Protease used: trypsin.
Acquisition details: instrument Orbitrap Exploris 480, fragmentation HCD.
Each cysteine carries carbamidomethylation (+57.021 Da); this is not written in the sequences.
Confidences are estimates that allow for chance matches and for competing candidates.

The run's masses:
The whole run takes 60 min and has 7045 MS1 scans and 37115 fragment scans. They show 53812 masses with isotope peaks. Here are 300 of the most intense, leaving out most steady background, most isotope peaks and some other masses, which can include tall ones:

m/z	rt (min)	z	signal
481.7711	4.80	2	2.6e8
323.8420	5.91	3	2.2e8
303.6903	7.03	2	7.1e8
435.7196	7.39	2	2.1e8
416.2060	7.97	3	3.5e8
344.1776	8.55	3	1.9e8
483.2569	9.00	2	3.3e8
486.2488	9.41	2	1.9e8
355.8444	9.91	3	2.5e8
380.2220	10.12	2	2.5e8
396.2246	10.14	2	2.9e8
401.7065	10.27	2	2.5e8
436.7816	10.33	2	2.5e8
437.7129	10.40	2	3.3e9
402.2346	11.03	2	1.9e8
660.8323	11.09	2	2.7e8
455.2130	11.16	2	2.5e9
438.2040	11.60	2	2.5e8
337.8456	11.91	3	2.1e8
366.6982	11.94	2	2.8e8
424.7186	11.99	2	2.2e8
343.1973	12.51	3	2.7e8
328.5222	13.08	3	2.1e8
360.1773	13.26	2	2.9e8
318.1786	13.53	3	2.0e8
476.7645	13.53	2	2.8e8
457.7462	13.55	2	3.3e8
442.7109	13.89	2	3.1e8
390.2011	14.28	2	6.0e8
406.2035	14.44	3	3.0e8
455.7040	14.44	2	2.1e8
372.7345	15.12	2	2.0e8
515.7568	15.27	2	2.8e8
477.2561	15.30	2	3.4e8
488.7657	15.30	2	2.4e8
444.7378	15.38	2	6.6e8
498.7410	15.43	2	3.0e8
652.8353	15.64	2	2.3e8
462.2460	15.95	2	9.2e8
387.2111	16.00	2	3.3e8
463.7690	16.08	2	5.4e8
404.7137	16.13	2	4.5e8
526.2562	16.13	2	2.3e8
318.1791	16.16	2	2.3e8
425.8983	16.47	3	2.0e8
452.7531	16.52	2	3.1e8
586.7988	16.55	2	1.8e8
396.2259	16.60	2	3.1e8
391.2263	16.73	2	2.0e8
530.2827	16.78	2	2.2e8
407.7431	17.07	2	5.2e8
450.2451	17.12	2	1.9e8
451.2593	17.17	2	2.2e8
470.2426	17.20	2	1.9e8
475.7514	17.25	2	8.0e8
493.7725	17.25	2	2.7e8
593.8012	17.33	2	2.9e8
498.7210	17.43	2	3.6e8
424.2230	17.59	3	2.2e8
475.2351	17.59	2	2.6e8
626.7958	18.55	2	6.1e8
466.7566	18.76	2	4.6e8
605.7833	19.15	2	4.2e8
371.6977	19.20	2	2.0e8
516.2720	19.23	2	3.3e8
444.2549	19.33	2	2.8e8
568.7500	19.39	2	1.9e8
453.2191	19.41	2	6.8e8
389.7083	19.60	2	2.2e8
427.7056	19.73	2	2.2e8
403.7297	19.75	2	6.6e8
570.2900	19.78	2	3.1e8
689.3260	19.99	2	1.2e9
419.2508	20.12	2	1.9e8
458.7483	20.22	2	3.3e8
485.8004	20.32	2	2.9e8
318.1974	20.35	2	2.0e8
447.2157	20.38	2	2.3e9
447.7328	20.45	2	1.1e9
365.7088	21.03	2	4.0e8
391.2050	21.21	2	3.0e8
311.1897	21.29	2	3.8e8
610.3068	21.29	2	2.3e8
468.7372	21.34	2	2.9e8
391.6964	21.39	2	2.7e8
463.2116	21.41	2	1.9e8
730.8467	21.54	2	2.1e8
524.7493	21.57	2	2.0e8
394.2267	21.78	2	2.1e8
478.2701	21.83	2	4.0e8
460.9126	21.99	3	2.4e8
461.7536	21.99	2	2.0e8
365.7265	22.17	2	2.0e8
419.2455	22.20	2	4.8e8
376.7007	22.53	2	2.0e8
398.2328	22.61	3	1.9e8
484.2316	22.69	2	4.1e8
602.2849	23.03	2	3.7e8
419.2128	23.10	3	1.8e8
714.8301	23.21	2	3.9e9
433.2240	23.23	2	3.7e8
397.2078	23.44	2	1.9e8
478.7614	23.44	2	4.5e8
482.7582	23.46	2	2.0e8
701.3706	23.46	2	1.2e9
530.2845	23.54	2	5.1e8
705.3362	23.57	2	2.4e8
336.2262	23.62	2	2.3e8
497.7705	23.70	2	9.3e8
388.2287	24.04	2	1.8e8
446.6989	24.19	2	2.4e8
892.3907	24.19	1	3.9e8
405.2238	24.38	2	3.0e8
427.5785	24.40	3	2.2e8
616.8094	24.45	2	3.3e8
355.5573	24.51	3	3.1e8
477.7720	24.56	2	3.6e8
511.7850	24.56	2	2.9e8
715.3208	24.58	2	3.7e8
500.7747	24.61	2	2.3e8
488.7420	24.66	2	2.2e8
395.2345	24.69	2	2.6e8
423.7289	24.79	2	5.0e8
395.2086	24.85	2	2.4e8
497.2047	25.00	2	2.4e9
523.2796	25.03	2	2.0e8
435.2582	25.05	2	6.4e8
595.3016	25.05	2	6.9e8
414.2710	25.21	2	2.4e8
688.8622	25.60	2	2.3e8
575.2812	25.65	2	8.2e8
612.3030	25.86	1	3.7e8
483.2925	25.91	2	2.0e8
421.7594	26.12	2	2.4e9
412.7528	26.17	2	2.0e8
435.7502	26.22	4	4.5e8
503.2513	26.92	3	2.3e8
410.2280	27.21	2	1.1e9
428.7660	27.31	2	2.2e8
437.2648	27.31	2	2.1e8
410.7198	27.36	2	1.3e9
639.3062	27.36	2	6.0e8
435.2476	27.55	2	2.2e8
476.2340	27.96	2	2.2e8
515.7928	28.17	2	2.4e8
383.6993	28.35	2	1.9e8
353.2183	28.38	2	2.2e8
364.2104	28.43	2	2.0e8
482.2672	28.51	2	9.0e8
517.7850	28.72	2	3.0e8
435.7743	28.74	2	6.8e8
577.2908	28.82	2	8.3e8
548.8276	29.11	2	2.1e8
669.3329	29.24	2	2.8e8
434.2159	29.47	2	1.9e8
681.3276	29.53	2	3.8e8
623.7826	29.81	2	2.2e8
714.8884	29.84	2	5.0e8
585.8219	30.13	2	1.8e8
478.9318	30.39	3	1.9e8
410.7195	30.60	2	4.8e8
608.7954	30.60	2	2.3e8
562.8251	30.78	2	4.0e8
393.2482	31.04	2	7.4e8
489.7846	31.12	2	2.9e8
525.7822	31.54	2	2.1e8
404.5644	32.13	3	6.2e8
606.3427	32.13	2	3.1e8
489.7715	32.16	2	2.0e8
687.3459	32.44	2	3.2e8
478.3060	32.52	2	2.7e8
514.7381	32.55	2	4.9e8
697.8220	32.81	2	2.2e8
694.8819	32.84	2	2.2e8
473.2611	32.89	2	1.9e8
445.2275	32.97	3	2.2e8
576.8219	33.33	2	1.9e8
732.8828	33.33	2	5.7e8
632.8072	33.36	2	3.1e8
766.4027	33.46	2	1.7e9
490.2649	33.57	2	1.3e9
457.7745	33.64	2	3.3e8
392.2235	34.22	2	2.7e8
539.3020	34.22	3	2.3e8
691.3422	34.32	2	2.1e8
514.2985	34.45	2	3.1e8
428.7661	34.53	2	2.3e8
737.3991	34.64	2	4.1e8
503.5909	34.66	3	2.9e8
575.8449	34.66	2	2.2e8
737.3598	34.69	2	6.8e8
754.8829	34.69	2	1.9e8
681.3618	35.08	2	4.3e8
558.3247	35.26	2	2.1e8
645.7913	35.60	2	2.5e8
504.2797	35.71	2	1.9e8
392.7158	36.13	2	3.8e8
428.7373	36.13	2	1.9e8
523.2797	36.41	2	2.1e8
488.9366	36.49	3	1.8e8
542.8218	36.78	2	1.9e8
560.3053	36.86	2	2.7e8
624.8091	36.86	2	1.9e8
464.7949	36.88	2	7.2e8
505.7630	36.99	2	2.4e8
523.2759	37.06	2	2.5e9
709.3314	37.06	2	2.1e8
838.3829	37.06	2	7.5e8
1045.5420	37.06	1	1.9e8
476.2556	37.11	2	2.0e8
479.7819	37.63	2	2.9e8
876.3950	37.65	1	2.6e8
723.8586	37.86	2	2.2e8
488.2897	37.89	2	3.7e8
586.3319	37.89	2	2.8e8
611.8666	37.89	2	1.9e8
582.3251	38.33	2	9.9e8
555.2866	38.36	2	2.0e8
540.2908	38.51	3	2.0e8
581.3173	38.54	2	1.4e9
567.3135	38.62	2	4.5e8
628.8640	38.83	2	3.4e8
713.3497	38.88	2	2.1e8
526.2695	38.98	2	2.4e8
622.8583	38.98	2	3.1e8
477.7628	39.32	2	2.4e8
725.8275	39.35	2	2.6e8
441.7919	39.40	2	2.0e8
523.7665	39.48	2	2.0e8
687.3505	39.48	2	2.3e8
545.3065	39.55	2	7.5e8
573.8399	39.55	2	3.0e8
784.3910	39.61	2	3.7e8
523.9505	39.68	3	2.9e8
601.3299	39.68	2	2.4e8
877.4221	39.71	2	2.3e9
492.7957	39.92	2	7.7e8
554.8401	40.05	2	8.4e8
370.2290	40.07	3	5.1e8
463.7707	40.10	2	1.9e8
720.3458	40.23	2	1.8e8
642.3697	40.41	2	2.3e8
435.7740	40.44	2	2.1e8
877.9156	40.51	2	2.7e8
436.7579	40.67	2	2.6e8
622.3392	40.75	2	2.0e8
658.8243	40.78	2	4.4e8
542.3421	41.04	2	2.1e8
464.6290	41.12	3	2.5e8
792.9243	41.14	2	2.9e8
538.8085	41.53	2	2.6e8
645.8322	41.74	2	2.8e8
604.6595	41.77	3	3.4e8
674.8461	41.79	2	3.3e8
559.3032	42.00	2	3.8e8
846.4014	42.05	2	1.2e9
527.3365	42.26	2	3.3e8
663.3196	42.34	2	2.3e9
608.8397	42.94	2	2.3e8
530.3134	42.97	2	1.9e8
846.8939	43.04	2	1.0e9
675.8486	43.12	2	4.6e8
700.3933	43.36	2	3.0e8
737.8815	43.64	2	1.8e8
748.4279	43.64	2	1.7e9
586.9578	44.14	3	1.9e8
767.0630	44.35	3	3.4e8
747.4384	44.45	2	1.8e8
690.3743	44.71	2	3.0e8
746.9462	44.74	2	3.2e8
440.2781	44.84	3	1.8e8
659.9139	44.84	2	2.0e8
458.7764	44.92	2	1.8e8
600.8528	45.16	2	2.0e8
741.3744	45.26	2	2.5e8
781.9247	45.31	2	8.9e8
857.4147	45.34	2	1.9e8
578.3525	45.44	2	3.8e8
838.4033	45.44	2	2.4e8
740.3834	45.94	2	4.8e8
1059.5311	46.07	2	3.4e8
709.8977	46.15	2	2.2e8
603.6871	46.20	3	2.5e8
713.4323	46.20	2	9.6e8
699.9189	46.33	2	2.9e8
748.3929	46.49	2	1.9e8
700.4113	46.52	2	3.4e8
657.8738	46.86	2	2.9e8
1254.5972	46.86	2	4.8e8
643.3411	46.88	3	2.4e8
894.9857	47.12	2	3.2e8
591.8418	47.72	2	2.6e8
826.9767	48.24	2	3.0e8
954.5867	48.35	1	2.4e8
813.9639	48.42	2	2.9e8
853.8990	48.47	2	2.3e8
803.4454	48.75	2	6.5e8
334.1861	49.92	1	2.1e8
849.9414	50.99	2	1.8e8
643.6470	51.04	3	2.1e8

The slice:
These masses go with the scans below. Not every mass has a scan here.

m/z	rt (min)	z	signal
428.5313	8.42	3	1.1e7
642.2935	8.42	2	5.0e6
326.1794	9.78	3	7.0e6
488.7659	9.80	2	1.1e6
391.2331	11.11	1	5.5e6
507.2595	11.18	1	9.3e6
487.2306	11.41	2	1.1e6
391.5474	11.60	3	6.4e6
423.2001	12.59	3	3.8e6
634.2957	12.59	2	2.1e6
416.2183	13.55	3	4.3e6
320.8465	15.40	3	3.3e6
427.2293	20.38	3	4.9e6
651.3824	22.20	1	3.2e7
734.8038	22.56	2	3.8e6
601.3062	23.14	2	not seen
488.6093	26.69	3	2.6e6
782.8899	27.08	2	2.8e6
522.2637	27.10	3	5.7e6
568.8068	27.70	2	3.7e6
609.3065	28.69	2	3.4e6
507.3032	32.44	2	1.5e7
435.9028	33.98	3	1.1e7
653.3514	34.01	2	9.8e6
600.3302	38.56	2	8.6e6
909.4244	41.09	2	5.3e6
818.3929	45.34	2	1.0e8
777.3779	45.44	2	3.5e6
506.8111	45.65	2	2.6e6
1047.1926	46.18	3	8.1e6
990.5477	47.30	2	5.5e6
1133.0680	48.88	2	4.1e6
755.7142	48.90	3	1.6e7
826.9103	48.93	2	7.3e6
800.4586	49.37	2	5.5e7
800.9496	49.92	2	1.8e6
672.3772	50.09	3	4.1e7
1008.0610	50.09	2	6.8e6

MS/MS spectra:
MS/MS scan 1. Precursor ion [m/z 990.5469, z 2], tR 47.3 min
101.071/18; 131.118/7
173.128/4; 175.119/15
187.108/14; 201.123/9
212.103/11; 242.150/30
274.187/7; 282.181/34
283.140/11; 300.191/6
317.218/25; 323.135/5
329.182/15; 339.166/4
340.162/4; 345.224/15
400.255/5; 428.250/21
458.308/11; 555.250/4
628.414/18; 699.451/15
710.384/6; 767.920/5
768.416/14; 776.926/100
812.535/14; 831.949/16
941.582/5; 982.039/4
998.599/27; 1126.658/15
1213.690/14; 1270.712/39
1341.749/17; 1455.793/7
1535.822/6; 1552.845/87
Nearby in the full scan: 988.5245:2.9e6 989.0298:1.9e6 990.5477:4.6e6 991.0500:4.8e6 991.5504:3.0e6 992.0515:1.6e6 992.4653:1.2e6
Possible identities:
1) VSLQPNAGSQGELAGLLAVR: leaning
2) VSIQPNAGSQGELAGLLAVR: doubtful
Peak labels, taking the likeliest candidate: imm. Q 101.071; int(SL-CO) 173.128; y1 175.119; b2 187.108; int(SL) 201.123; int(PN) 212.103; int(LQ) 242.150; y2 274.187; b3-H2O 282.181; int(PNA) 283.140; b3 300.191; int(SLQ) 329.182; int(QPN) 340.162; y3 345.224; a4 400.255; b4 428.250; y4 458.308; int(PNAGSQ) 555.250; y6 628.414; y7 699.451; b7 710.384; y16-H2O^2+ 767.920; y16-NH3^2+ 768.416; y16^2+ 776.926; y8 812.535; y17-H2O^2+ 831.949; y9 941.582; p-NH3^2+ 982.039; y10 998.599; y11 1126.658; y12 1213.690; y13 1270.712; y14 1341.749; y15 1455.793; y16-NH3 1535.822; y16 1552.845

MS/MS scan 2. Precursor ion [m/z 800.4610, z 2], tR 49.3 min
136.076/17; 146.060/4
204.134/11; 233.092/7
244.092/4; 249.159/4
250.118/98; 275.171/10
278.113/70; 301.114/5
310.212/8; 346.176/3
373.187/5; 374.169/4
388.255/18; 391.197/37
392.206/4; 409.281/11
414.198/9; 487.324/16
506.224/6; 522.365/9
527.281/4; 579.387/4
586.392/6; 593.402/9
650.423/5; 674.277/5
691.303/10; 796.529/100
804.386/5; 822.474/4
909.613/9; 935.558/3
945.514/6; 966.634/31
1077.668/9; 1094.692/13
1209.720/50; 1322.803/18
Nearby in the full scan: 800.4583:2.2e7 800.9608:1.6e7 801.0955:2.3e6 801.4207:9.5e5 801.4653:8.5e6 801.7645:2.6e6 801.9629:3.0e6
Possible identities:
1) NYIDQGIPLVVLAGK: confident
Peak labels: imm. Y 136.076; y2 204.134; int(DQ) 244.092; a2 250.118; y3 275.171; b2 278.113; int(DQG) 301.114; int(PLV) 310.212; b3-H2O 373.187; b3-NH3 374.169; y4 388.255; b3 391.197; int(PLVV) 409.281; int(IDQG) 414.198; y5 487.324; b4 506.224; int(PLVVL) 522.365; y6 586.392; int(PLVVLA) 593.402; b6-NH3 674.277; b6 691.303; y8 796.529; b7 804.386; y9 909.613; y10 966.634; y11-NH3 1077.668; y11 1094.692; y12 1209.720; y13 1322.803

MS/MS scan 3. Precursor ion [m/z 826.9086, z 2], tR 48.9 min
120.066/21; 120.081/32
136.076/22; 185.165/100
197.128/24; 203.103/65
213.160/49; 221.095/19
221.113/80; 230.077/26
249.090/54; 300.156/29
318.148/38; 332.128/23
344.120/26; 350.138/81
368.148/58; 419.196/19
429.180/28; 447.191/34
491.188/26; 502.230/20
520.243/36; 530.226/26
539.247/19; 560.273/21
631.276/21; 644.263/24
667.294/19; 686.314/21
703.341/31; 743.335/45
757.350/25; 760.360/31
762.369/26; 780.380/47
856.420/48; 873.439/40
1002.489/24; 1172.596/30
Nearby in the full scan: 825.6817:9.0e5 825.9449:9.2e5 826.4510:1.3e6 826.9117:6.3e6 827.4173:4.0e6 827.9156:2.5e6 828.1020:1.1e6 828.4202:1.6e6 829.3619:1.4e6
Possible identities:
1) VINDNFGIIEGLM[Oxidation]TT: fairly confident
Peak labels: y1 120.066; imm. F 120.081; a2 185.165; y2-H2O 203.103; b2 213.160; int(M[Oxidation]T-CO) 221.095; y2 221.113; int(ND) 230.077; int(M[Oxidation]T) 249.090; int(IEG) 300.156; int(GLM[Oxidation]) 318.148; int(NDN) 344.120; y3-H2O 350.138; y3 368.148; int(GLM[Oxidation]T) 419.196; int(EGLM[Oxidation]) 447.191; int(NDNF) 491.188; y5-H2O 520.243; b5-NH3 539.247; y6 667.294; b6-NH3 686.314; b6 703.341; b7-NH3 743.335; b7 760.360; y7-H2O 762.369; y7 780.380; b8-NH3 856.420; b8 873.439; b11 1172.596

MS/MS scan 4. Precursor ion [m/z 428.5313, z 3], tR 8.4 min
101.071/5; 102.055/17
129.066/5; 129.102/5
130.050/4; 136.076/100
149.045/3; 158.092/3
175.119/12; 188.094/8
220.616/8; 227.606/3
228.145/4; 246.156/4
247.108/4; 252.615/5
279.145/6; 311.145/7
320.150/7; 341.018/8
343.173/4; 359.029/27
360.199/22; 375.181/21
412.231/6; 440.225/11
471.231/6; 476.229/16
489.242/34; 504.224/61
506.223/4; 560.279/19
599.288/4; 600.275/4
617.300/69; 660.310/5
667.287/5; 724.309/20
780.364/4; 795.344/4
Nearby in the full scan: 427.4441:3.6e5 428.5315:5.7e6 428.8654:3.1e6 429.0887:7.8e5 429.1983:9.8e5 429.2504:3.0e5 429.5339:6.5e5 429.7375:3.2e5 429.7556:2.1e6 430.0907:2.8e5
Possible identities:
1) RAM[Oxidation]EYGAENAR: confident
Peak labels: int(GA-CO) 101.071; imm. E 102.055; int(GA) 129.066; imm. Y 136.076; y1-NH3 158.092; y1 175.119; b3^2+ 188.094; b2 228.145; y2 246.156; b4^2+ 252.615; y3-NH3 343.173; y3 360.199; b3 375.181; b4-CH4SO 440.225; y4-H2O 471.231; a4 476.229; y4 489.242; b4 504.224; y5 560.279; y6-H2O 599.288; y6-NH3 600.275; y6 617.300; b6-CH4SO 660.310; b5 667.287; b6 724.309; y7 780.364; b7 795.344

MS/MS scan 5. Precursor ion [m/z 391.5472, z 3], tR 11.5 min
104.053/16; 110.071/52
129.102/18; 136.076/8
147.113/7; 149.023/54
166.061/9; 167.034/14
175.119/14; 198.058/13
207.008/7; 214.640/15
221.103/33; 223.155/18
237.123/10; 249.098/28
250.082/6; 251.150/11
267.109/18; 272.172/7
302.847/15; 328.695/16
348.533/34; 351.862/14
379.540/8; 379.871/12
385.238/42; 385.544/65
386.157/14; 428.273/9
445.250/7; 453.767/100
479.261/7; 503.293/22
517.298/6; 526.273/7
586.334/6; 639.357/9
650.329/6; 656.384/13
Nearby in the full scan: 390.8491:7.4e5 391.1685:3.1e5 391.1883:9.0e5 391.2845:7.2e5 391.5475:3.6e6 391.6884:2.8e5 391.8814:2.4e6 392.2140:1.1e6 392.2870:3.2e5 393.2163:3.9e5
Possible identities:
1) EHHLLDRPR: leaning
2) EHHILDRPR: doubtful
Peak labels, taking the likeliest candidate: imm. H 110.071; y1 175.119; y3^2+ 214.640; int(HL-CO) 223.155; b2-H2O 249.098; int(HL) 251.150; b2 267.109; y2 272.172; y7^3+ 302.847; y5^2+ 328.695; y8^3+ 348.533; y6^2+ 385.238; p-H2O^3+ 385.544; b3-H2O 386.157; y3 428.273; y7-NH3^2+ 445.250; y7^2+ 453.767; int(HLLD) 479.261; y4-NH3 526.273; y5-NH3 639.357; y5 656.384

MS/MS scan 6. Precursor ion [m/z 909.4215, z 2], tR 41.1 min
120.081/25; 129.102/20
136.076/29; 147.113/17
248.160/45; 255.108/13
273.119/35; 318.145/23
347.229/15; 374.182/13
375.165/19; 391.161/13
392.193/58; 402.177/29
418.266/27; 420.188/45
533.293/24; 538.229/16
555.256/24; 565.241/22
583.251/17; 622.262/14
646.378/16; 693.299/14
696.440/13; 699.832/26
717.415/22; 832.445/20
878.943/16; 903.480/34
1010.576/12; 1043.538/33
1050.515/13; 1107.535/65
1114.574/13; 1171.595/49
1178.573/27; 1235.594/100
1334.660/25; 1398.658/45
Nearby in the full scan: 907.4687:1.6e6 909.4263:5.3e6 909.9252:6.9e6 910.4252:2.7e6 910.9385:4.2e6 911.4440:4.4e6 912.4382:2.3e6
Possible identities:
1) SGAGFYGAGM[Oxidation]ADALDAVTK: confident
Peak labels: imm. F 120.081; y1-H2O 129.102; imm. Y 136.076; y1 147.113; y2 248.160; b4-H2O 255.108; b4 273.119; y3 347.229; a5 392.193; b5-H2O 402.177; y4 418.266; b5 420.188; y5 533.293; a6 555.256; b6-H2O 565.241; b6 583.251; b7-H2O 622.262; y6 646.378; b8-H2O 693.299; y14^2+ 699.832; y7 717.415; y8 832.445; y9 903.480; y11-CH4SO 1043.538; y10 1050.515; y11 1107.535; y12-CH4SO 1114.574; y13-CH4SO 1171.595; y12 1178.573; y13 1235.594; y14-CH4SO 1334.660; y14 1398.658

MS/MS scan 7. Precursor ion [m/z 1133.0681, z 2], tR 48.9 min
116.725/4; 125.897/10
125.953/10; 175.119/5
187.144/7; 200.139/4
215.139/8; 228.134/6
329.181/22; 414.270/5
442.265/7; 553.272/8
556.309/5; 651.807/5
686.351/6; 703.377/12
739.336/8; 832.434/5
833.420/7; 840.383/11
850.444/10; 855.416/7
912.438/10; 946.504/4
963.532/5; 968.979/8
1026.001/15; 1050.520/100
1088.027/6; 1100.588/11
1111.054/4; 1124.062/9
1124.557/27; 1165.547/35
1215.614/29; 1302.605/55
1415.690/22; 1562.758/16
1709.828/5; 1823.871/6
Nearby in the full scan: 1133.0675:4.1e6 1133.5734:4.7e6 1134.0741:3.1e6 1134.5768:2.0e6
Possible identities:
1) TLNINFFIHDPITGEQYSR: confident
Peak labels: y1 175.119; a2 187.144; int(LN-CO) 200.139; b2 215.139; int(LN) 228.134; b3 329.181; a4 414.270; b4 442.265; y4 553.272; b5 556.309; y11^2+ 651.807; b6-NH3 686.351; b6 703.377; y6 739.336; b7-H2O 832.434; b7-NH3 833.420; y7 840.383; b7 850.444; y14^2+ 855.416; y15^2+ 912.438; b8-NH3 946.504; b8 963.532; y16^2+ 968.979; y17^2+ 1026.001; y9 1050.520; b9 1100.588; p-H2O^2+ 1124.062; p-NH3^2+ 1124.557; y10 1165.547; b10 1215.614; y11 1302.605; y12 1415.690; y13 1562.758; y14 1709.828; y15 1823.871

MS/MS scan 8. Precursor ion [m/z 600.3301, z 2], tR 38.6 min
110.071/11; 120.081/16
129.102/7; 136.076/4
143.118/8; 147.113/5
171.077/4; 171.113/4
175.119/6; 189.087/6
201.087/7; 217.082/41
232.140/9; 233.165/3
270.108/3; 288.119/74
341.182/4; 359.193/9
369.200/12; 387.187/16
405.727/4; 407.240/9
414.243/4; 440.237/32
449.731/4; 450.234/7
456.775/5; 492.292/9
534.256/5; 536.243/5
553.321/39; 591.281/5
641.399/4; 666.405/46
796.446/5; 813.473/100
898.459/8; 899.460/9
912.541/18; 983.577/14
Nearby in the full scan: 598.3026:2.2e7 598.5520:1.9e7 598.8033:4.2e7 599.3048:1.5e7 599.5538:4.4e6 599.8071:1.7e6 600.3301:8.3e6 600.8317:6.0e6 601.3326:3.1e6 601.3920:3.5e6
Possible identities:
1) TDAVFLLAHGR: confident
Peak labels: imm. H 110.071; imm. F 120.081; int(AV-CO) 143.118; int(AV) 171.113; y1 175.119; a2 189.087; b2 217.082; y2 232.140; b3-H2O 270.108; b3 288.119; a4 359.193; y3 369.200; b4 387.187; y7^2+ 407.240; y4 440.237; y8^2+ 456.775; y9^2+ 492.292; b5 534.256; y5 553.321; y6 666.405; y7-NH3 796.446; y7 813.473; y8 912.541; y9 983.577

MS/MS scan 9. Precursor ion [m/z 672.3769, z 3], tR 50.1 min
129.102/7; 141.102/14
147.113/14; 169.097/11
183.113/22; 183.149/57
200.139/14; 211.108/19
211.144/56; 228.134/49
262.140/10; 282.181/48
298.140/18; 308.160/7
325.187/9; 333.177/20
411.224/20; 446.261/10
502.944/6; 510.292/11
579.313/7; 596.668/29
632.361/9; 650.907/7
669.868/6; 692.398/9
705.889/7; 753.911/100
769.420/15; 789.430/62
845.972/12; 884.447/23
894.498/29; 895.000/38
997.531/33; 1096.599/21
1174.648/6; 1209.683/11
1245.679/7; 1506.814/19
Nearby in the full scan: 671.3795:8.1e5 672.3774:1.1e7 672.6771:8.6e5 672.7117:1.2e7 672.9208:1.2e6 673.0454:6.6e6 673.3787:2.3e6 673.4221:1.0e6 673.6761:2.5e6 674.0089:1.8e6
Possible identities:
1) INPLAPAELVIDHSVIADK: confident
Peak labels: y1-H2O 129.102; int(AP-CO) 141.102; y1 147.113; int(AP) 169.097; int(PL-CO) 183.149; a2 200.139; b2-NH3 211.108; int(PL) 211.144; b2 228.134; y2 262.140; int(PLA) 282.181; int(PAE) 298.140; b3-NH3 308.160; b3 325.187; y3 333.177; int(PAEL) 411.224; y4 446.261; int(PAELV) 510.292; int(PLAPAE) 579.313; y17^3+ 596.668; y6 632.361; y12^2+ 669.868; y14^2+ 753.911; y7 769.420; y15^2+ 789.430; y16^2+ 845.972; y8 884.447; y17^2+ 894.498; y17^2+ iso1 895.000; y9 997.531; y10 1096.599; y11 1209.683; y14 1506.814

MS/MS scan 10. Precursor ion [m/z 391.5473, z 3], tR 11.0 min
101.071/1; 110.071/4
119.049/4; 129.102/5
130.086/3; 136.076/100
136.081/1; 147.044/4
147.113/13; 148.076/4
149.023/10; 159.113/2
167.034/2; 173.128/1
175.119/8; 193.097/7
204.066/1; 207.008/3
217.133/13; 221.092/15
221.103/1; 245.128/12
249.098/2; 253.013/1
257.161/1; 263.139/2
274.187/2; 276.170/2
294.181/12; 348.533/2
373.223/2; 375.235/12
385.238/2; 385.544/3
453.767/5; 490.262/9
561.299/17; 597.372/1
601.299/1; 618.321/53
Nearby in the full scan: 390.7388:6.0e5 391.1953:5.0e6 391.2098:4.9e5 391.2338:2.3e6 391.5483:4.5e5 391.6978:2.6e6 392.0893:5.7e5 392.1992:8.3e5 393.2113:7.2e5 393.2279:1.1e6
Possible identities:
1) EHHLLDRPR: leaning
2) EHHILDRPR: doubtful
Peak labels, taking the likeliest candidate: imm. H 110.071; y1 175.119; b2-H2O 249.098; y6^3+ 257.161; y8^3+ 348.533; y6^2+ 385.238; p-H2O^3+ 385.544; y7^2+ 453.767

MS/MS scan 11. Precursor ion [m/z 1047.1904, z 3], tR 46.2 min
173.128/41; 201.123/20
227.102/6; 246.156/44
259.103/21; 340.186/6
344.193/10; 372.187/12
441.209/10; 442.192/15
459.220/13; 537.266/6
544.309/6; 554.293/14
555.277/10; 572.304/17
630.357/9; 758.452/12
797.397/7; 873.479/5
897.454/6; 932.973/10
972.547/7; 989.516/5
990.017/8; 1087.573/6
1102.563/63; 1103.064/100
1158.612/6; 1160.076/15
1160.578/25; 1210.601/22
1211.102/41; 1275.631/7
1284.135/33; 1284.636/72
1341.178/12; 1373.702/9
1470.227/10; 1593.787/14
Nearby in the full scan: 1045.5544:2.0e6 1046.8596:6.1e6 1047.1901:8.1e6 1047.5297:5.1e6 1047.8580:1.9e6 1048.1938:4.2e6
Possible identities:
1) TVSGNIFTDPEIATVGYSQADVDKGVIDAR picked at isotope +1: confident
Peak labels: a2 173.128; b2 201.123; int(PE) 227.102; y2 246.156; int(SGN) 259.103; int(PEI) 340.186; int(SGNI) 372.187; b5-H2O 441.209; b5-NH3 442.192; b5 459.220; a6 544.309; b6-H2O 554.293; b6-NH3 555.277; b6 572.304; y6 630.357; y7 758.452; y15^2+ 797.397; y8 873.479; y17^2+ 897.454; y18^2+ 932.973; y9 972.547; y19^2+ 989.516; y19^2+ iso1 990.017; y10 1087.573; y21^2+ 1102.563; y21^2+ iso1 1103.064; y11 1158.612; y22^2+ 1160.076; y22^2+ iso1 1160.578; y23^2+ 1210.601; y23^2+ iso1 1211.102; y24-NH3^2+ 1275.631; y24^2+ 1284.135; y24^2+ iso1 1284.636; y13 1373.702; y15 1593.787

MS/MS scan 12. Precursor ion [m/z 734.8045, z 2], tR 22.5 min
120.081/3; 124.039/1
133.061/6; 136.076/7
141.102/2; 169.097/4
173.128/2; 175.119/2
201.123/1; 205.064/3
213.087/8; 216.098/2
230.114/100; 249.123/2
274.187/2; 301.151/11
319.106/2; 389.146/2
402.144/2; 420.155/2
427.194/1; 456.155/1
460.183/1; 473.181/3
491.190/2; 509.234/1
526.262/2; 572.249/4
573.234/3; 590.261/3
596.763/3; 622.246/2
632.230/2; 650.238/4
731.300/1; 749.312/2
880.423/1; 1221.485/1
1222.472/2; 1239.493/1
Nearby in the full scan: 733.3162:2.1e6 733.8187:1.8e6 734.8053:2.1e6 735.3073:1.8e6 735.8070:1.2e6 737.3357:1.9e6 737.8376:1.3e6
Possible identities:
1) GM[Oxidation]NTAVGDEGGYAPN: confident
Peak labels: y1 133.061; imm. Y 136.076; int(AP-CO) 141.102; int(AP) 169.097; b2 205.064; y2-NH3 213.087; int(NT) 216.098; y2 230.114; y3 301.151; b3 319.106; b4-H2O 402.144; b4 420.155; b5-CH4SO 427.194; b5-H2O 473.181; b5 491.190; b6-CH4SO 526.262; b6-H2O 572.249; b6-NH3 573.234; b6 590.261; b13-H2O 1221.485; b13-NH3 1222.472; b13 1239.493

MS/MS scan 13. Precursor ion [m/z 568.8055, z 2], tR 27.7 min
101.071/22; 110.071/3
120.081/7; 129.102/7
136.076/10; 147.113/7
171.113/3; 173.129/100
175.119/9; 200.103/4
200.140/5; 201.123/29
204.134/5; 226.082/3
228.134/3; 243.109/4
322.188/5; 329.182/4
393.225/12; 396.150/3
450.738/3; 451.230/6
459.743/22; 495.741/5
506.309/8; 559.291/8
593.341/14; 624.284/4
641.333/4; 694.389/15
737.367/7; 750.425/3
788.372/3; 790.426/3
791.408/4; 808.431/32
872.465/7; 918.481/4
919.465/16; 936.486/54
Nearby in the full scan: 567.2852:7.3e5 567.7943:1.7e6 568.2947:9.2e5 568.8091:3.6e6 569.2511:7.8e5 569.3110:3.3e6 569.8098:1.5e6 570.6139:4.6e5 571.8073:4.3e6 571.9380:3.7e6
Possible identities:
1) TVQNTSLAFR: confident
Peak labels: imm. Q 101.071; imm. F 120.081; a2 173.129; y1 175.119; int(VQ-CO) 200.140; b2 201.123; int(VQ) 228.134; int(QN) 243.109; y2 322.188; b3 329.182; y3 393.225; y8-H2O^2+ 459.743; y4 506.309; y5 593.341; y6 694.389; y7-H2O 790.426; y7-NH3 791.408; y7 808.431; y8-H2O 918.481; y8-NH3 919.465; y8 936.486

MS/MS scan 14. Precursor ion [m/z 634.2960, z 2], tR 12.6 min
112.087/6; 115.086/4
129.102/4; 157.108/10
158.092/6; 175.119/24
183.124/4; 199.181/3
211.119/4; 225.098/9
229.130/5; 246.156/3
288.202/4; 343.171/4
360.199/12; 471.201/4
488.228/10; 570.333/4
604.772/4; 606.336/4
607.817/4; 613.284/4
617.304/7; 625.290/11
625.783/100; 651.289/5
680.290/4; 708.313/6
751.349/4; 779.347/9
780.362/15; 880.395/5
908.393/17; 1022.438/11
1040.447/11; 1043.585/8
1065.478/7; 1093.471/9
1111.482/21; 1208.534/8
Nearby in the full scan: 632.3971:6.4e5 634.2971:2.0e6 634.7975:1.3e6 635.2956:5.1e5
Against scan 4, this peptide measures about 15.99 Da lighter. Recurring here: scan 4's y1, y2, y3, y6 and y7. Shifted by that mass: scan 4's b4 to 488.228, b5 to 651.289, b6 to 708.313, b7 to 779.347.
Possible identities:
1) RAMEYGAENAR: confident
Peak labels: imm. R-NH3 112.087; y1-H2O 157.108; y1-NH3 158.092; y1 175.119; b2-NH3 211.119; y2-NH3 229.130; y2 246.156; y3-NH3 343.171; y3 360.199; b4-NH3 471.201; b4 488.228; y6 617.304; p-H2O^2+ 625.290; p-NH3^2+ 625.783; b5 651.289; b6 708.313; a7 751.349; b7 779.347; y7 780.362; a8 880.395; b8 908.393; b9 1022.438; y9 1040.447; a10 1065.478; b10 1093.471; y10 1111.482

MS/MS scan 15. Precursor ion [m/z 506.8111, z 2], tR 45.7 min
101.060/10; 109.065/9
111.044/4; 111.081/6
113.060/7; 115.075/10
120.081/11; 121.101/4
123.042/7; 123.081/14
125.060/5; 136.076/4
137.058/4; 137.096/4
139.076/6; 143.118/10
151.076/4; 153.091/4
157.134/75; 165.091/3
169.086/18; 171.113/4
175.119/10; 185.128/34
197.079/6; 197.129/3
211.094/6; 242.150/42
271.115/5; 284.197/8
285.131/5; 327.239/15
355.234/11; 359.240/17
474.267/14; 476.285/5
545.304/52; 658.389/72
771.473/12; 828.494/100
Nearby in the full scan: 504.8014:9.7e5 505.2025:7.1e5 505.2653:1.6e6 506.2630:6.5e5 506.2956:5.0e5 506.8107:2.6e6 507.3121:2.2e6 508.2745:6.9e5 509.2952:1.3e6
Possible identities:
1) ALGLLADALR: confident
Peak labels: int(LG-CO) 143.118; a2 157.134; int(LG) 171.113; y1 175.119; b2 185.128; b3 242.150; int(LGL) 284.197; a4 327.239; b4 355.234; y3 359.240; y4 474.267; y5 545.304; y6 658.389; y7 771.473; y8 828.494

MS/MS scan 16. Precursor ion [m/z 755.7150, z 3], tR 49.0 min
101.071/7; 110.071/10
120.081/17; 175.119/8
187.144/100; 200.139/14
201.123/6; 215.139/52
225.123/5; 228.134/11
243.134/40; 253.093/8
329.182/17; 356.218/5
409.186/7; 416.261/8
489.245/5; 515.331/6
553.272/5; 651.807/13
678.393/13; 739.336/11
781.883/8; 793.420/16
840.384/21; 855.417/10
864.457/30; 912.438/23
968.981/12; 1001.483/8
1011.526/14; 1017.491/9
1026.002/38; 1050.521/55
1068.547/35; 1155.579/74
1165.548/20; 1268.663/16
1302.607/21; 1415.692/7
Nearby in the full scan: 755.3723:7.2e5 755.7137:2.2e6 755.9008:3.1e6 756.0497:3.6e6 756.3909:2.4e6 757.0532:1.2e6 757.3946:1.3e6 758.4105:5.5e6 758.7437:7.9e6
Same neutral mass as scan 7, in a different charge state and at about the same time. Recurring here: scan 7's y10, y11, y11^2+, y12, y14^2+, y15^2+, y16^2+ and y17^2+.
Possible identities:
1) TLNINFFIHDPITGEQYSR: confident
Peak labels: imm. Q 101.071; imm. H 110.071; imm. F 120.081; y1 175.119; a2 187.144; int(LN-CO) 200.139; b2 215.139; int(LN) 228.134; int(HD) 253.093; b3 329.182; int(NFF) 409.186; int(NINF) 489.245; y4 553.272; y11^2+ 651.807; y6 739.336; y13^2+ 781.883; y7 840.384; y14^2+ 855.417; y15^2+ 912.438; y16^2+ 968.981; y17-NH3^2+ 1017.491; y17^2+ 1026.002; y9 1050.521; y10 1165.548; y11 1302.607; y12 1415.692
Looks chimeric with: ELISGFADYVLQR (2+, m/z 755.90): b2 243.134; b3 356.218; y3 416.261; y4 515.331; y5 678.393; y6 793.420; y7 864.457; y8 1011.526; y9 1068.547; y10 1155.579; y11 1268.663

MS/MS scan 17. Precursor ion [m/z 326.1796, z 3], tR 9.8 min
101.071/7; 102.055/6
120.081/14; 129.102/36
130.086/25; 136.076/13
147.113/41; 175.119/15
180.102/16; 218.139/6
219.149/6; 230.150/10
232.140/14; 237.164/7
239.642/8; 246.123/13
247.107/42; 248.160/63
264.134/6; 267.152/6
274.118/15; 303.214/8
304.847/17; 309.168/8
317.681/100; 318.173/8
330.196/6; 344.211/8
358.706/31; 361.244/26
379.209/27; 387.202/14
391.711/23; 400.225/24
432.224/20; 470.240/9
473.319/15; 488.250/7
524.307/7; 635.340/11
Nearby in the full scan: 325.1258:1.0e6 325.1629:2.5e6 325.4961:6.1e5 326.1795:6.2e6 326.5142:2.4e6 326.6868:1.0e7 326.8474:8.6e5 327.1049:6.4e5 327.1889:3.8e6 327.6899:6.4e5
Possible identities:
1) LM[Oxidation]GGEGLKR: fairly confident
Peak labels: imm. E 102.055; y1 175.119; y4^2+ 237.164; y2 303.214; p-CH4SO^3+ 304.847; y6^2+ 330.196; y7^2+ 358.706; y8-CH4SO^2+ 400.225; y8^2+ 432.224; y4 473.319

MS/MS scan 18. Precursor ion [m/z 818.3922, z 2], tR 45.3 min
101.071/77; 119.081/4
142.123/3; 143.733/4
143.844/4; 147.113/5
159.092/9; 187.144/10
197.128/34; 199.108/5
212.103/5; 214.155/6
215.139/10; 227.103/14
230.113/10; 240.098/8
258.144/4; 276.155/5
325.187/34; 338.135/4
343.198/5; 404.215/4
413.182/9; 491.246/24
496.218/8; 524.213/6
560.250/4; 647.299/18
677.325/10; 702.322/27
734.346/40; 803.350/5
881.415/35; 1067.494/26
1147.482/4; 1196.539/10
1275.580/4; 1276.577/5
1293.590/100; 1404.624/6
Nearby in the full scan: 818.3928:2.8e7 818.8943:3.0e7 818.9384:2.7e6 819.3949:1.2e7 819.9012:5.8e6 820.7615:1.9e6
Possible identities:
1) LTQPEWFGWSQEK: confident
Peak labels: imm. Q 101.071; y1 147.113; imm. W 159.092; a2 187.144; b2-H2O 197.128; int(PE-CO) 199.108; int(TQ-H2O) 212.103; b2 215.139; int(PE) 227.103; int(TQ) 230.113; y2-H2O 258.144; y2 276.155; b3-H2O 325.187; b3 343.198; y3 404.215; int(PEW) 413.182; y4 491.246; int(PEWF) 560.250; y10^2+ 647.299; y5 677.325; y11-H2O^2+ 702.322; y6 734.346; int(PEWFGW) 803.350; y7 881.415; y8 1067.494; y9 1196.539; y10-H2O 1275.580; y10-H2O iso1 1276.577; y10 1293.590; y11-NH3 1404.624

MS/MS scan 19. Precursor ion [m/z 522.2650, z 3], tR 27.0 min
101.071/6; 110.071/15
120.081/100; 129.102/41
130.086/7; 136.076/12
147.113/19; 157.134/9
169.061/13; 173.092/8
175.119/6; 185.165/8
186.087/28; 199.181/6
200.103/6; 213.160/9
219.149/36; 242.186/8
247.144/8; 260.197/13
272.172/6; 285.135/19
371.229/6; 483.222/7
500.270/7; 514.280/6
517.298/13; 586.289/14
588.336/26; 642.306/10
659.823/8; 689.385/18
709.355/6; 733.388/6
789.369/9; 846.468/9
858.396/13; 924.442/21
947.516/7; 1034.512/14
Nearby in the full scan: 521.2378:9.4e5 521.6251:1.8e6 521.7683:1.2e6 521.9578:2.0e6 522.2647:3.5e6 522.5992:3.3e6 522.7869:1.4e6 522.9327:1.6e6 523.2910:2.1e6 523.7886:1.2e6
Possible identities:
1) FVFHGGSGSTAQEIK: confident
Peak labels: imm. Q 101.071; imm. H 110.071; imm. F 120.081; y1-H2O 129.102; y1-NH3 130.086; y1 147.113; int(TA) 173.092; int(AQ) 200.103; a2 219.149; y2-H2O 242.186; b2 247.144; y2 260.197; int(FH) 285.135; y3-H2O 371.229; y4-NH3 500.270; y4 517.298; y12^2+ 586.289; y5 588.336; y13^2+ 659.823; y6 689.385; y14^2+ 709.355; b8 789.369; b9-H2O 858.396; y11 1034.512

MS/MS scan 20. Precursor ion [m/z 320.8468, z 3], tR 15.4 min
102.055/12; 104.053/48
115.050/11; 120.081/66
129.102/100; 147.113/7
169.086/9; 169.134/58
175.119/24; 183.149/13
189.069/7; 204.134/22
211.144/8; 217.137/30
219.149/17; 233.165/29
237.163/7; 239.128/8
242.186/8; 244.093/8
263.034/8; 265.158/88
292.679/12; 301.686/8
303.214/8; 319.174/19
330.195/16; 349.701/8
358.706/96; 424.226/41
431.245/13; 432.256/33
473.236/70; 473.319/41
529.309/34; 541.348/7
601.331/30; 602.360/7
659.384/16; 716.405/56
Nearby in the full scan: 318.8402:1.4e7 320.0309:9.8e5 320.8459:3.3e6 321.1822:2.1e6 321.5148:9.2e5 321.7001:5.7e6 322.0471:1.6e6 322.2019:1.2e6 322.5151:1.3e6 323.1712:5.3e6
Against scan 17, the neutral mass is about 16.00 Da lighter. The peaks in common include scan 17's y1, y2, y4, y4^2+, y6^2+ and y7^2+. Moved by the same mass, divided by the ion's charge: that scan's y8^2+ to 424.226.
Possible identities:
1) LMGGEGLKR: confident
Peak labels: imm. E 102.055; imm. M 104.053; y1 175.119; a2 217.137; y4^2+ 237.163; int(GGE) 244.093; y5-H2O^2+ 292.679; y5^2+ 301.686; y2 303.214; y6^2+ 330.195; y7-H2O^2+ 349.701; y7^2+ 358.706; y8^2+ 424.226; y4 473.319; y5 602.360; y6 659.384; y7 716.405

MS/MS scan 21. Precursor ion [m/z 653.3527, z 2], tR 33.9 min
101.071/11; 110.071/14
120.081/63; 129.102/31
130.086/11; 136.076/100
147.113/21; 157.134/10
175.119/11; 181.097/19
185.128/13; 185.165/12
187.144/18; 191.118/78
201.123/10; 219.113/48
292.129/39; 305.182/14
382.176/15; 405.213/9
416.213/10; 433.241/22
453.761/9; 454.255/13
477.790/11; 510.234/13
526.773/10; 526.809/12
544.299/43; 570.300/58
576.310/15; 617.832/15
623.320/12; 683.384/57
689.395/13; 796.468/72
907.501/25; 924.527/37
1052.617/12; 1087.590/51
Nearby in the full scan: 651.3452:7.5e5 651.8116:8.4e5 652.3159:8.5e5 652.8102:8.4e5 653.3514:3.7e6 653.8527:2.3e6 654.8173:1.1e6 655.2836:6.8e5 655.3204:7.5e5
Possible identities:
1) AFYQLIHQGTK: confident
Peak labels: imm. Q 101.071; imm. H 110.071; imm. F 120.081; y1-H2O 129.102; y1-NH3 130.086; imm. Y 136.076; y1 147.113; a2 191.118; b2 219.113; int(YQ) 292.129; y3 305.182; b3 382.176; int(YQL) 405.213; y4-NH3 416.213; y4 433.241; y8-H2O^2+ 453.761; y8-NH3^2+ 454.255; b4 510.234; y9^2+ 544.299; y5 570.300; y10^2+ 617.832; b5 623.320; y6 683.384; y7 796.468; y8-NH3 907.501; y8 924.527; y9 1087.590

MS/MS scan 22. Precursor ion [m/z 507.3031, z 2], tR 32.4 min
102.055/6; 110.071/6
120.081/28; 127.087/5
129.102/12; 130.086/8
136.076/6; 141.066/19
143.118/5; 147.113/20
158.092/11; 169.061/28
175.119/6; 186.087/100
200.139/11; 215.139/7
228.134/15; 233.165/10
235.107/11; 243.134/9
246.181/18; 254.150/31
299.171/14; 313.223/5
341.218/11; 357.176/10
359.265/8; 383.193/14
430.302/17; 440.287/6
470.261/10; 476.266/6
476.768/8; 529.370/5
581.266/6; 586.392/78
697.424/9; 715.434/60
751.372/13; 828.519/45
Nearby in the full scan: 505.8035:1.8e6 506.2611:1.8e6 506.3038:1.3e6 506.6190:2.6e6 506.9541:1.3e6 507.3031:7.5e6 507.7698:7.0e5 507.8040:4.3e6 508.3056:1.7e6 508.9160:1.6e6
Possible identities:
1) ANLEGVAIVK: confident
Peak labels: imm. E 102.055; y1-H2O 129.102; y1-NH3 130.086; y1 147.113; a2 158.092; b2-NH3 169.061; b2 186.087; int(NL-CO) 200.139; int(LE-CO) 215.139; int(NL) 228.134; int(LE) 243.134; y2 246.181; b3 299.171; int(GVAI) 341.218; int(NLE) 357.176; y3 359.265; y4 430.302; y5 529.370; y6 586.392; y7-H2O 697.424; y7 715.434; y8 828.519

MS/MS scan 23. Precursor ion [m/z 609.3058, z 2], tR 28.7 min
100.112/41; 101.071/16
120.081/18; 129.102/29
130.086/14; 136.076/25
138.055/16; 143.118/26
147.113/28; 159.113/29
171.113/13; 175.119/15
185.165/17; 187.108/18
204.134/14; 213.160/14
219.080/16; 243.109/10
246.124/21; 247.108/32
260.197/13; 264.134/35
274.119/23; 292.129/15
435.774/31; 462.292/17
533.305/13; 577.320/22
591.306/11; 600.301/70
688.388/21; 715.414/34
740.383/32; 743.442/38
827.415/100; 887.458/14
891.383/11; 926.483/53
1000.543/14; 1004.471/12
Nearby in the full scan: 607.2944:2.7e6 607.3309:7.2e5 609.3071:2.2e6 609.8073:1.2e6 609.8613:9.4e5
Possible identities:
1) QYVSYDTTLK: confident
Peak labels: a1 101.071; y1-H2O 129.102; y1-NH3 130.086; imm. Y 136.076; y1 147.113; int(VS-CO) 159.113; int(VS) 187.108; y2 260.197; a2 264.134; b2-H2O 274.119; b2 292.129; y4 462.292; y5 577.320; p-H2O^2+ 600.301; y6 740.383; y7 827.415; y8 926.483

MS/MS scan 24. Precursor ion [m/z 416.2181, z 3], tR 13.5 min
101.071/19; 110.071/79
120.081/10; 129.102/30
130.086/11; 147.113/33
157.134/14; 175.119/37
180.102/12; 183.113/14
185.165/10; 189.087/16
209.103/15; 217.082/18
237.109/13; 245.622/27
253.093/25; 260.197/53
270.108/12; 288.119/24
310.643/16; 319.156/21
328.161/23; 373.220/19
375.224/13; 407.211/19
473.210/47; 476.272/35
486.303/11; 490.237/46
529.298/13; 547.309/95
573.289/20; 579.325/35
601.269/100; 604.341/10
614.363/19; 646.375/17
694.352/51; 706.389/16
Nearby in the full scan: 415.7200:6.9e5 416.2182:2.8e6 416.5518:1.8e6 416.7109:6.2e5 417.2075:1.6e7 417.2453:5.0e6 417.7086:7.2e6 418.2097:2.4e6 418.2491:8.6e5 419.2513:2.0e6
Possible identities:
1) SRNDQVATDLK: confident
Peak labels: imm. Q 101.071; y1-H2O 129.102; y1-NH3 130.086; y1 147.113; b4^2+ 237.109; y2 260.197; int(ATD-H2O) 270.108; int(ATD) 288.119; y3 375.224; b4 473.210; y4 476.272; y5-H2O 529.298; y5 547.309; b5 601.269; y6 646.375

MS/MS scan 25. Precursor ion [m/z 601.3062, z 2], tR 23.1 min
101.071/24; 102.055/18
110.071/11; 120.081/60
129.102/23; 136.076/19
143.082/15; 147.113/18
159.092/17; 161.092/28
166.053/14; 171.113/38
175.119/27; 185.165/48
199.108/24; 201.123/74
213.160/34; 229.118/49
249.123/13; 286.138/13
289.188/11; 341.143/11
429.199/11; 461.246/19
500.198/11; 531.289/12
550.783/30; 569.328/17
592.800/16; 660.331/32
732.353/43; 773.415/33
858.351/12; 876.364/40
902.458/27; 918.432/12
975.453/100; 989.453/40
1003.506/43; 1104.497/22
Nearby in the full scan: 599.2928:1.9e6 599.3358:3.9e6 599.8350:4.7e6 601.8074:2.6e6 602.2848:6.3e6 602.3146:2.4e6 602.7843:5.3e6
Possible identities:
1) TPTEIEQVER: confident
Peak labels: imm. Q 101.071; imm. E 102.055; a2 171.113; y1 175.119; b2 199.108; b4 429.199; y4 531.289; y9^2+ 550.783; p-NH3^2+ 592.800; y5 660.331; y6 773.415; y7 902.458; y8 1003.506

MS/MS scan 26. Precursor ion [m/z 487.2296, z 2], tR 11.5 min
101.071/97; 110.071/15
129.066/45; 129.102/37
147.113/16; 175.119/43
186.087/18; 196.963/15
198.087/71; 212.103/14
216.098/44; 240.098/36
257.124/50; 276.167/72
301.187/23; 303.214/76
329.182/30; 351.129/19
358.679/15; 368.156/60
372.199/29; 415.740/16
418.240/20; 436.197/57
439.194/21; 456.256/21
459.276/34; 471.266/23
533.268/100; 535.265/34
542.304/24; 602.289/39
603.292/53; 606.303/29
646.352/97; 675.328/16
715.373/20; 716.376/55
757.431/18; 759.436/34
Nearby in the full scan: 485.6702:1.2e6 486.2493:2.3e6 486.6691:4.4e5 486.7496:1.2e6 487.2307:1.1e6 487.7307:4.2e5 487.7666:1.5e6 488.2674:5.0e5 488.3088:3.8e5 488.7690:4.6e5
Possible identities:
1) [Gln->pyro-Glu]-QQQAVNM[Oxidation]R: confident
Peak labels: imm. Q 101.071; y1 175.119; a2 212.103; b2 240.098; b3-NH3 351.129; b3 368.156; y3-CH4SO 372.199; y3 436.197; b4 439.194; y4-CH4SO 471.266; y4 535.265; y5-CH4SO 542.304; y5 606.303

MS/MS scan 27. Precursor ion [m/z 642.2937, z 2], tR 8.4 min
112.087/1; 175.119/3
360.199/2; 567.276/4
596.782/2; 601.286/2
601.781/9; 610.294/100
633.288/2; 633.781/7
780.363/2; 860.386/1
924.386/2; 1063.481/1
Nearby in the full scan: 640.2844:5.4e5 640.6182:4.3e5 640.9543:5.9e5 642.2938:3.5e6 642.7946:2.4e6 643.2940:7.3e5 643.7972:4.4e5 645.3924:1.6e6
The same neutral mass as scan 4, at another charge and at about the same time. Recurring here: that scan's y1, y3 and y7.
Possible identities:
1) RAM[Oxidation]EYGAENAR: fairly confident
Peak labels: imm. R-NH3 112.087; y1 175.119; y3 360.199; p-CH4SO^2+ 610.294; p-H2O^2+ 633.288; p-NH3^2+ 633.781; y7 780.363; b8-CH4SO 860.386; b8 924.386; y10-CH4SO 1063.481

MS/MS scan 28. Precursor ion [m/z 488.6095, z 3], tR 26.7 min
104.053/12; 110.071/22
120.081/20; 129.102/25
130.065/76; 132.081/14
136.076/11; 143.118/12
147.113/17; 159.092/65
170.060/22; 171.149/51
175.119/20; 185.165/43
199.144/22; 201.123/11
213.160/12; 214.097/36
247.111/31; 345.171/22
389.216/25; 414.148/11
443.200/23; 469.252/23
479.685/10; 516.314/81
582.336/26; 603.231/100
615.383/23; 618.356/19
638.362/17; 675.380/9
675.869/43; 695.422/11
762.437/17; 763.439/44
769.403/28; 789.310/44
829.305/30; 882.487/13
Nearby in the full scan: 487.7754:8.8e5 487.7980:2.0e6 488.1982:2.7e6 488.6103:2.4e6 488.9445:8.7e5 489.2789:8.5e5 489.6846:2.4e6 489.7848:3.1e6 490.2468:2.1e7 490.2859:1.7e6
Possible identities:
1) LDGRPVMIIGHQK: confident
Peak labels: imm. M 104.053; imm. H 110.071; y1-H2O 129.102; y1 147.113; a2 201.123; y4 469.252; y5 582.336; y11^2+ 618.356; b6 638.362; y12^2+ 675.869; y6 695.422; b7 769.403; b8 882.487

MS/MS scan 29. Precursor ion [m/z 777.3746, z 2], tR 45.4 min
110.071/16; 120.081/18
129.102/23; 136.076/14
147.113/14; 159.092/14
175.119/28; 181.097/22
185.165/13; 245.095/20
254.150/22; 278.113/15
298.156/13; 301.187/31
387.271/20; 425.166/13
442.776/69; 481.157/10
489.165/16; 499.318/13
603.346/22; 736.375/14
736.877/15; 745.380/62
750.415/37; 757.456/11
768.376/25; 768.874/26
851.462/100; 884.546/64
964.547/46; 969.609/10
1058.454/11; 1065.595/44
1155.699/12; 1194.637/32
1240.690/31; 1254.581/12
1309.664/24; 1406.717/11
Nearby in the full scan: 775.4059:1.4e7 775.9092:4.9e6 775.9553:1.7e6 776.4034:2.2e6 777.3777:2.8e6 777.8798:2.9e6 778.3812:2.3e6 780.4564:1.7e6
Possible identities:
1) M[Oxidation]PDETITFTDLVR: fairly confident
Peak labels: imm. F 120.081; y1 175.119; b2-CH4SO 181.097; b2 245.095; y3 387.271; b4-CH4SO 425.166; b4 489.165; y5 603.346; p-CH4SO^2+ 745.380; y6 750.415; p-H2O^2+ 768.376; p-H2O^2+ iso1 768.874; y7 851.462; y8 964.547; y9 1065.595; y10 1194.637; y11 1309.664; y12 1406.717

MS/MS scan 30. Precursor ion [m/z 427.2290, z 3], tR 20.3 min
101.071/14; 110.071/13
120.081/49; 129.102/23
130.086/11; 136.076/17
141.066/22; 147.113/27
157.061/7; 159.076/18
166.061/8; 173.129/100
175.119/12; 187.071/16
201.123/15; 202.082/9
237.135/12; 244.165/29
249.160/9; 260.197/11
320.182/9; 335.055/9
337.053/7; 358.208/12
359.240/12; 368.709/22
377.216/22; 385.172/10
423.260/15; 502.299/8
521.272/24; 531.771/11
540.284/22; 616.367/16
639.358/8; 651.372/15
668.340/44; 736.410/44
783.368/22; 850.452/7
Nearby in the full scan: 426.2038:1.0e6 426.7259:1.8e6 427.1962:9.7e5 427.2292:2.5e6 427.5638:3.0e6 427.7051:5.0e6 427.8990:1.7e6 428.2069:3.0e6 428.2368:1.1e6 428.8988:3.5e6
Possible identities:
1) TVGATNPHDVLR: confident
Peak labels: imm. H 110.071; a2 173.129; y1 175.119; b2 201.123; y5^2+ 320.182; y6^2+ 368.709; y4 502.299; y10-NH3^2+ 531.771; y10^2+ 540.284; y5 639.358; y6 736.410; y7 850.452

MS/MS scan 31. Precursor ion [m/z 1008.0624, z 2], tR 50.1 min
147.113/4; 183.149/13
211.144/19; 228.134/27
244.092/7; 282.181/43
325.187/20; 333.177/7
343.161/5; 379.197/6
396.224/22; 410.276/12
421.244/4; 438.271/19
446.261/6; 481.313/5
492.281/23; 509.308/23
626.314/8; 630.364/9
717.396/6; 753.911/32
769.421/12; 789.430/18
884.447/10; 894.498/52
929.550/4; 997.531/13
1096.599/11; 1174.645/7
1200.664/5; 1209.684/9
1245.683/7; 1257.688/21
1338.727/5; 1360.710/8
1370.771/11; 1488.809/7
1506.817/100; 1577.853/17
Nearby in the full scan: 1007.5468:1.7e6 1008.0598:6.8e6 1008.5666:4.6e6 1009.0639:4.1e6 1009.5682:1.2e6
The same neutral mass as scan 9, at another charge and at about the same time. Shared peaks include scan 9's y8, y9, y10, y11, y14, y14^2+, y15^2+ and y17^2+.
Possible identities:
1) INPLAPAELVIDHSVIADK: confident
Peak labels: y1 147.113; int(PL-CO) 183.149; int(PL) 211.144; b2 228.134; int(PLA) 282.181; b3 325.187; y3 333.177; int(NPLA) 396.224; a4 410.276; b4-NH3 421.244; b4 438.271; y4 446.261; a5 481.313; b5-NH3 492.281; b5 509.308; y14^2+ 753.911; y7 769.421; y15^2+ 789.430; y8 884.447; y17^2+ 894.498; y9 997.531; y10 1096.599; y11 1209.684; y12 1338.727; y14-H2O 1488.809; y14 1506.817; y15 1577.853
Looks chimeric with: ENVTSIIGNGVVLSPAALMK (2+, m/z 1007.06): b2 244.092; b3 343.161; y6 630.364; y7 717.396; y9 929.550

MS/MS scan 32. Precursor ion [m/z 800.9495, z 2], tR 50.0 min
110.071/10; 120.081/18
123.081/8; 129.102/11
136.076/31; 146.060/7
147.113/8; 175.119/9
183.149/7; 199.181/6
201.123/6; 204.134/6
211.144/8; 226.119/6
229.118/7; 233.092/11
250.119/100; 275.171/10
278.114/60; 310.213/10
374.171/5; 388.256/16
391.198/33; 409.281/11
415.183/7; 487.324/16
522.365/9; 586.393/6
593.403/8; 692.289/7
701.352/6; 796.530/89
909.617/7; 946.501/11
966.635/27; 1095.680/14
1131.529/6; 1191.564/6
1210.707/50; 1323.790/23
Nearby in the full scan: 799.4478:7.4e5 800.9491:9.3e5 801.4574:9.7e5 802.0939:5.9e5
Relative to scan 2, this peptide measures about 0.98 Da heavier. Shared peaks include scan 2's y2, y3, y4, y5, y6, y8, y9 and y10. Moved by the same mass: that scan's b6 to 692.289, y11 to 1095.680, y12 to 1210.707, y13 to 1323.790.
Possible identities:
1) NYIDQ[Deamidated]GIPLVVLAGK: confident
Peak labels: y1-H2O 129.102; imm. Y 136.076; y1 147.113; int(IP-CO) 183.149; int(ID-CO) 201.123; y2 204.134; int(IP) 211.144; int(ID) 229.118; a2 250.119; y3 275.171; b2 278.114; int(PLV) 310.213; b3-NH3 374.171; y4 388.256; b3 391.198; int(PLVV) 409.281; int(IDQ[Deamidated]G) 415.183; y5 487.324; int(PLVVL) 522.365; y6 586.393; int(PLVVLA) 593.403; b6 692.289; y8 796.530; y9 909.617; y10 966.635; y11 1095.680; y12 1210.707; y13 1323.790

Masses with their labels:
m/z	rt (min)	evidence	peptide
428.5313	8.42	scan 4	RAM[Oxidation]EYGAENAR
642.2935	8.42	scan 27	RAM[Oxidation]EYGAENAR
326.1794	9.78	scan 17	LM[Oxidation]GGEGLKR
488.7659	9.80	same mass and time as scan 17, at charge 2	LM[Oxidation]GGEGLKR
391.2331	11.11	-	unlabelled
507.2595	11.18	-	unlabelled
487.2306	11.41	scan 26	[Gln->pyro-Glu]-QQQAVNM[Oxidation]R
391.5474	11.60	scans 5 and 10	EHHLLDRPR (I or L uncertain)
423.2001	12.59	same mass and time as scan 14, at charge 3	RAMEYGAENAR
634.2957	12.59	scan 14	RAMEYGAENAR
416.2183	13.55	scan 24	SRNDQVATDLK
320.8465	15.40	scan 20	LMGGEGLKR
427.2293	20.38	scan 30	TVGATNPHDVLR
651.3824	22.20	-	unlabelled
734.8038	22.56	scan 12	GM[Oxidation]NTAVGDEGGYAPN
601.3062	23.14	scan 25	TPTEIEQVER
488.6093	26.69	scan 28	LDGRPVMIIGHQK
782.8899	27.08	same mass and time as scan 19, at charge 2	FVFHGGSGSTAQEIK
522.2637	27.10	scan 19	FVFHGGSGSTAQEIK
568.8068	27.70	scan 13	TVQNTSLAFR
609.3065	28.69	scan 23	QYVSYDTTLK
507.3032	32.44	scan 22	ANLEGVAIVK
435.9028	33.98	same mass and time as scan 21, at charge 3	AFYQLIHQGTK
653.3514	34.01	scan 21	AFYQLIHQGTK
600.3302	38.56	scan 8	TDAVFLLAHGR
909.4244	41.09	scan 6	SGAGFYGAGM[Oxidation]ADALDAVTK
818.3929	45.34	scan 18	LTQPEWFGWSQEK
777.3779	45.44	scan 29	M[Oxidation]PDETITFTDLVR
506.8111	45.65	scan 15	ALGLLADALR
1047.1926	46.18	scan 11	TVSGNIFTDPEIATVGYSQADVDKGVIDAR picked at isotope +1
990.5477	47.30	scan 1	VSLQPNAGSQGELAGLLAVR (I or L uncertain)
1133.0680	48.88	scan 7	TLNINFFIHDPITGEQYSR
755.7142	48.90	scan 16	TLNINFFIHDPITGEQYSR
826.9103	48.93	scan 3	VINDNFGIIEGLM[Oxidation]TT
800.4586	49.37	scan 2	NYIDQGIPLVVLAGK
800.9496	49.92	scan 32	NYIDQ[Deamidated]GIPLVVLAGK
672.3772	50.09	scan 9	INPLAPAELVIDHSVIADK
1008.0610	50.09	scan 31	INPLAPAELVIDHSVIADK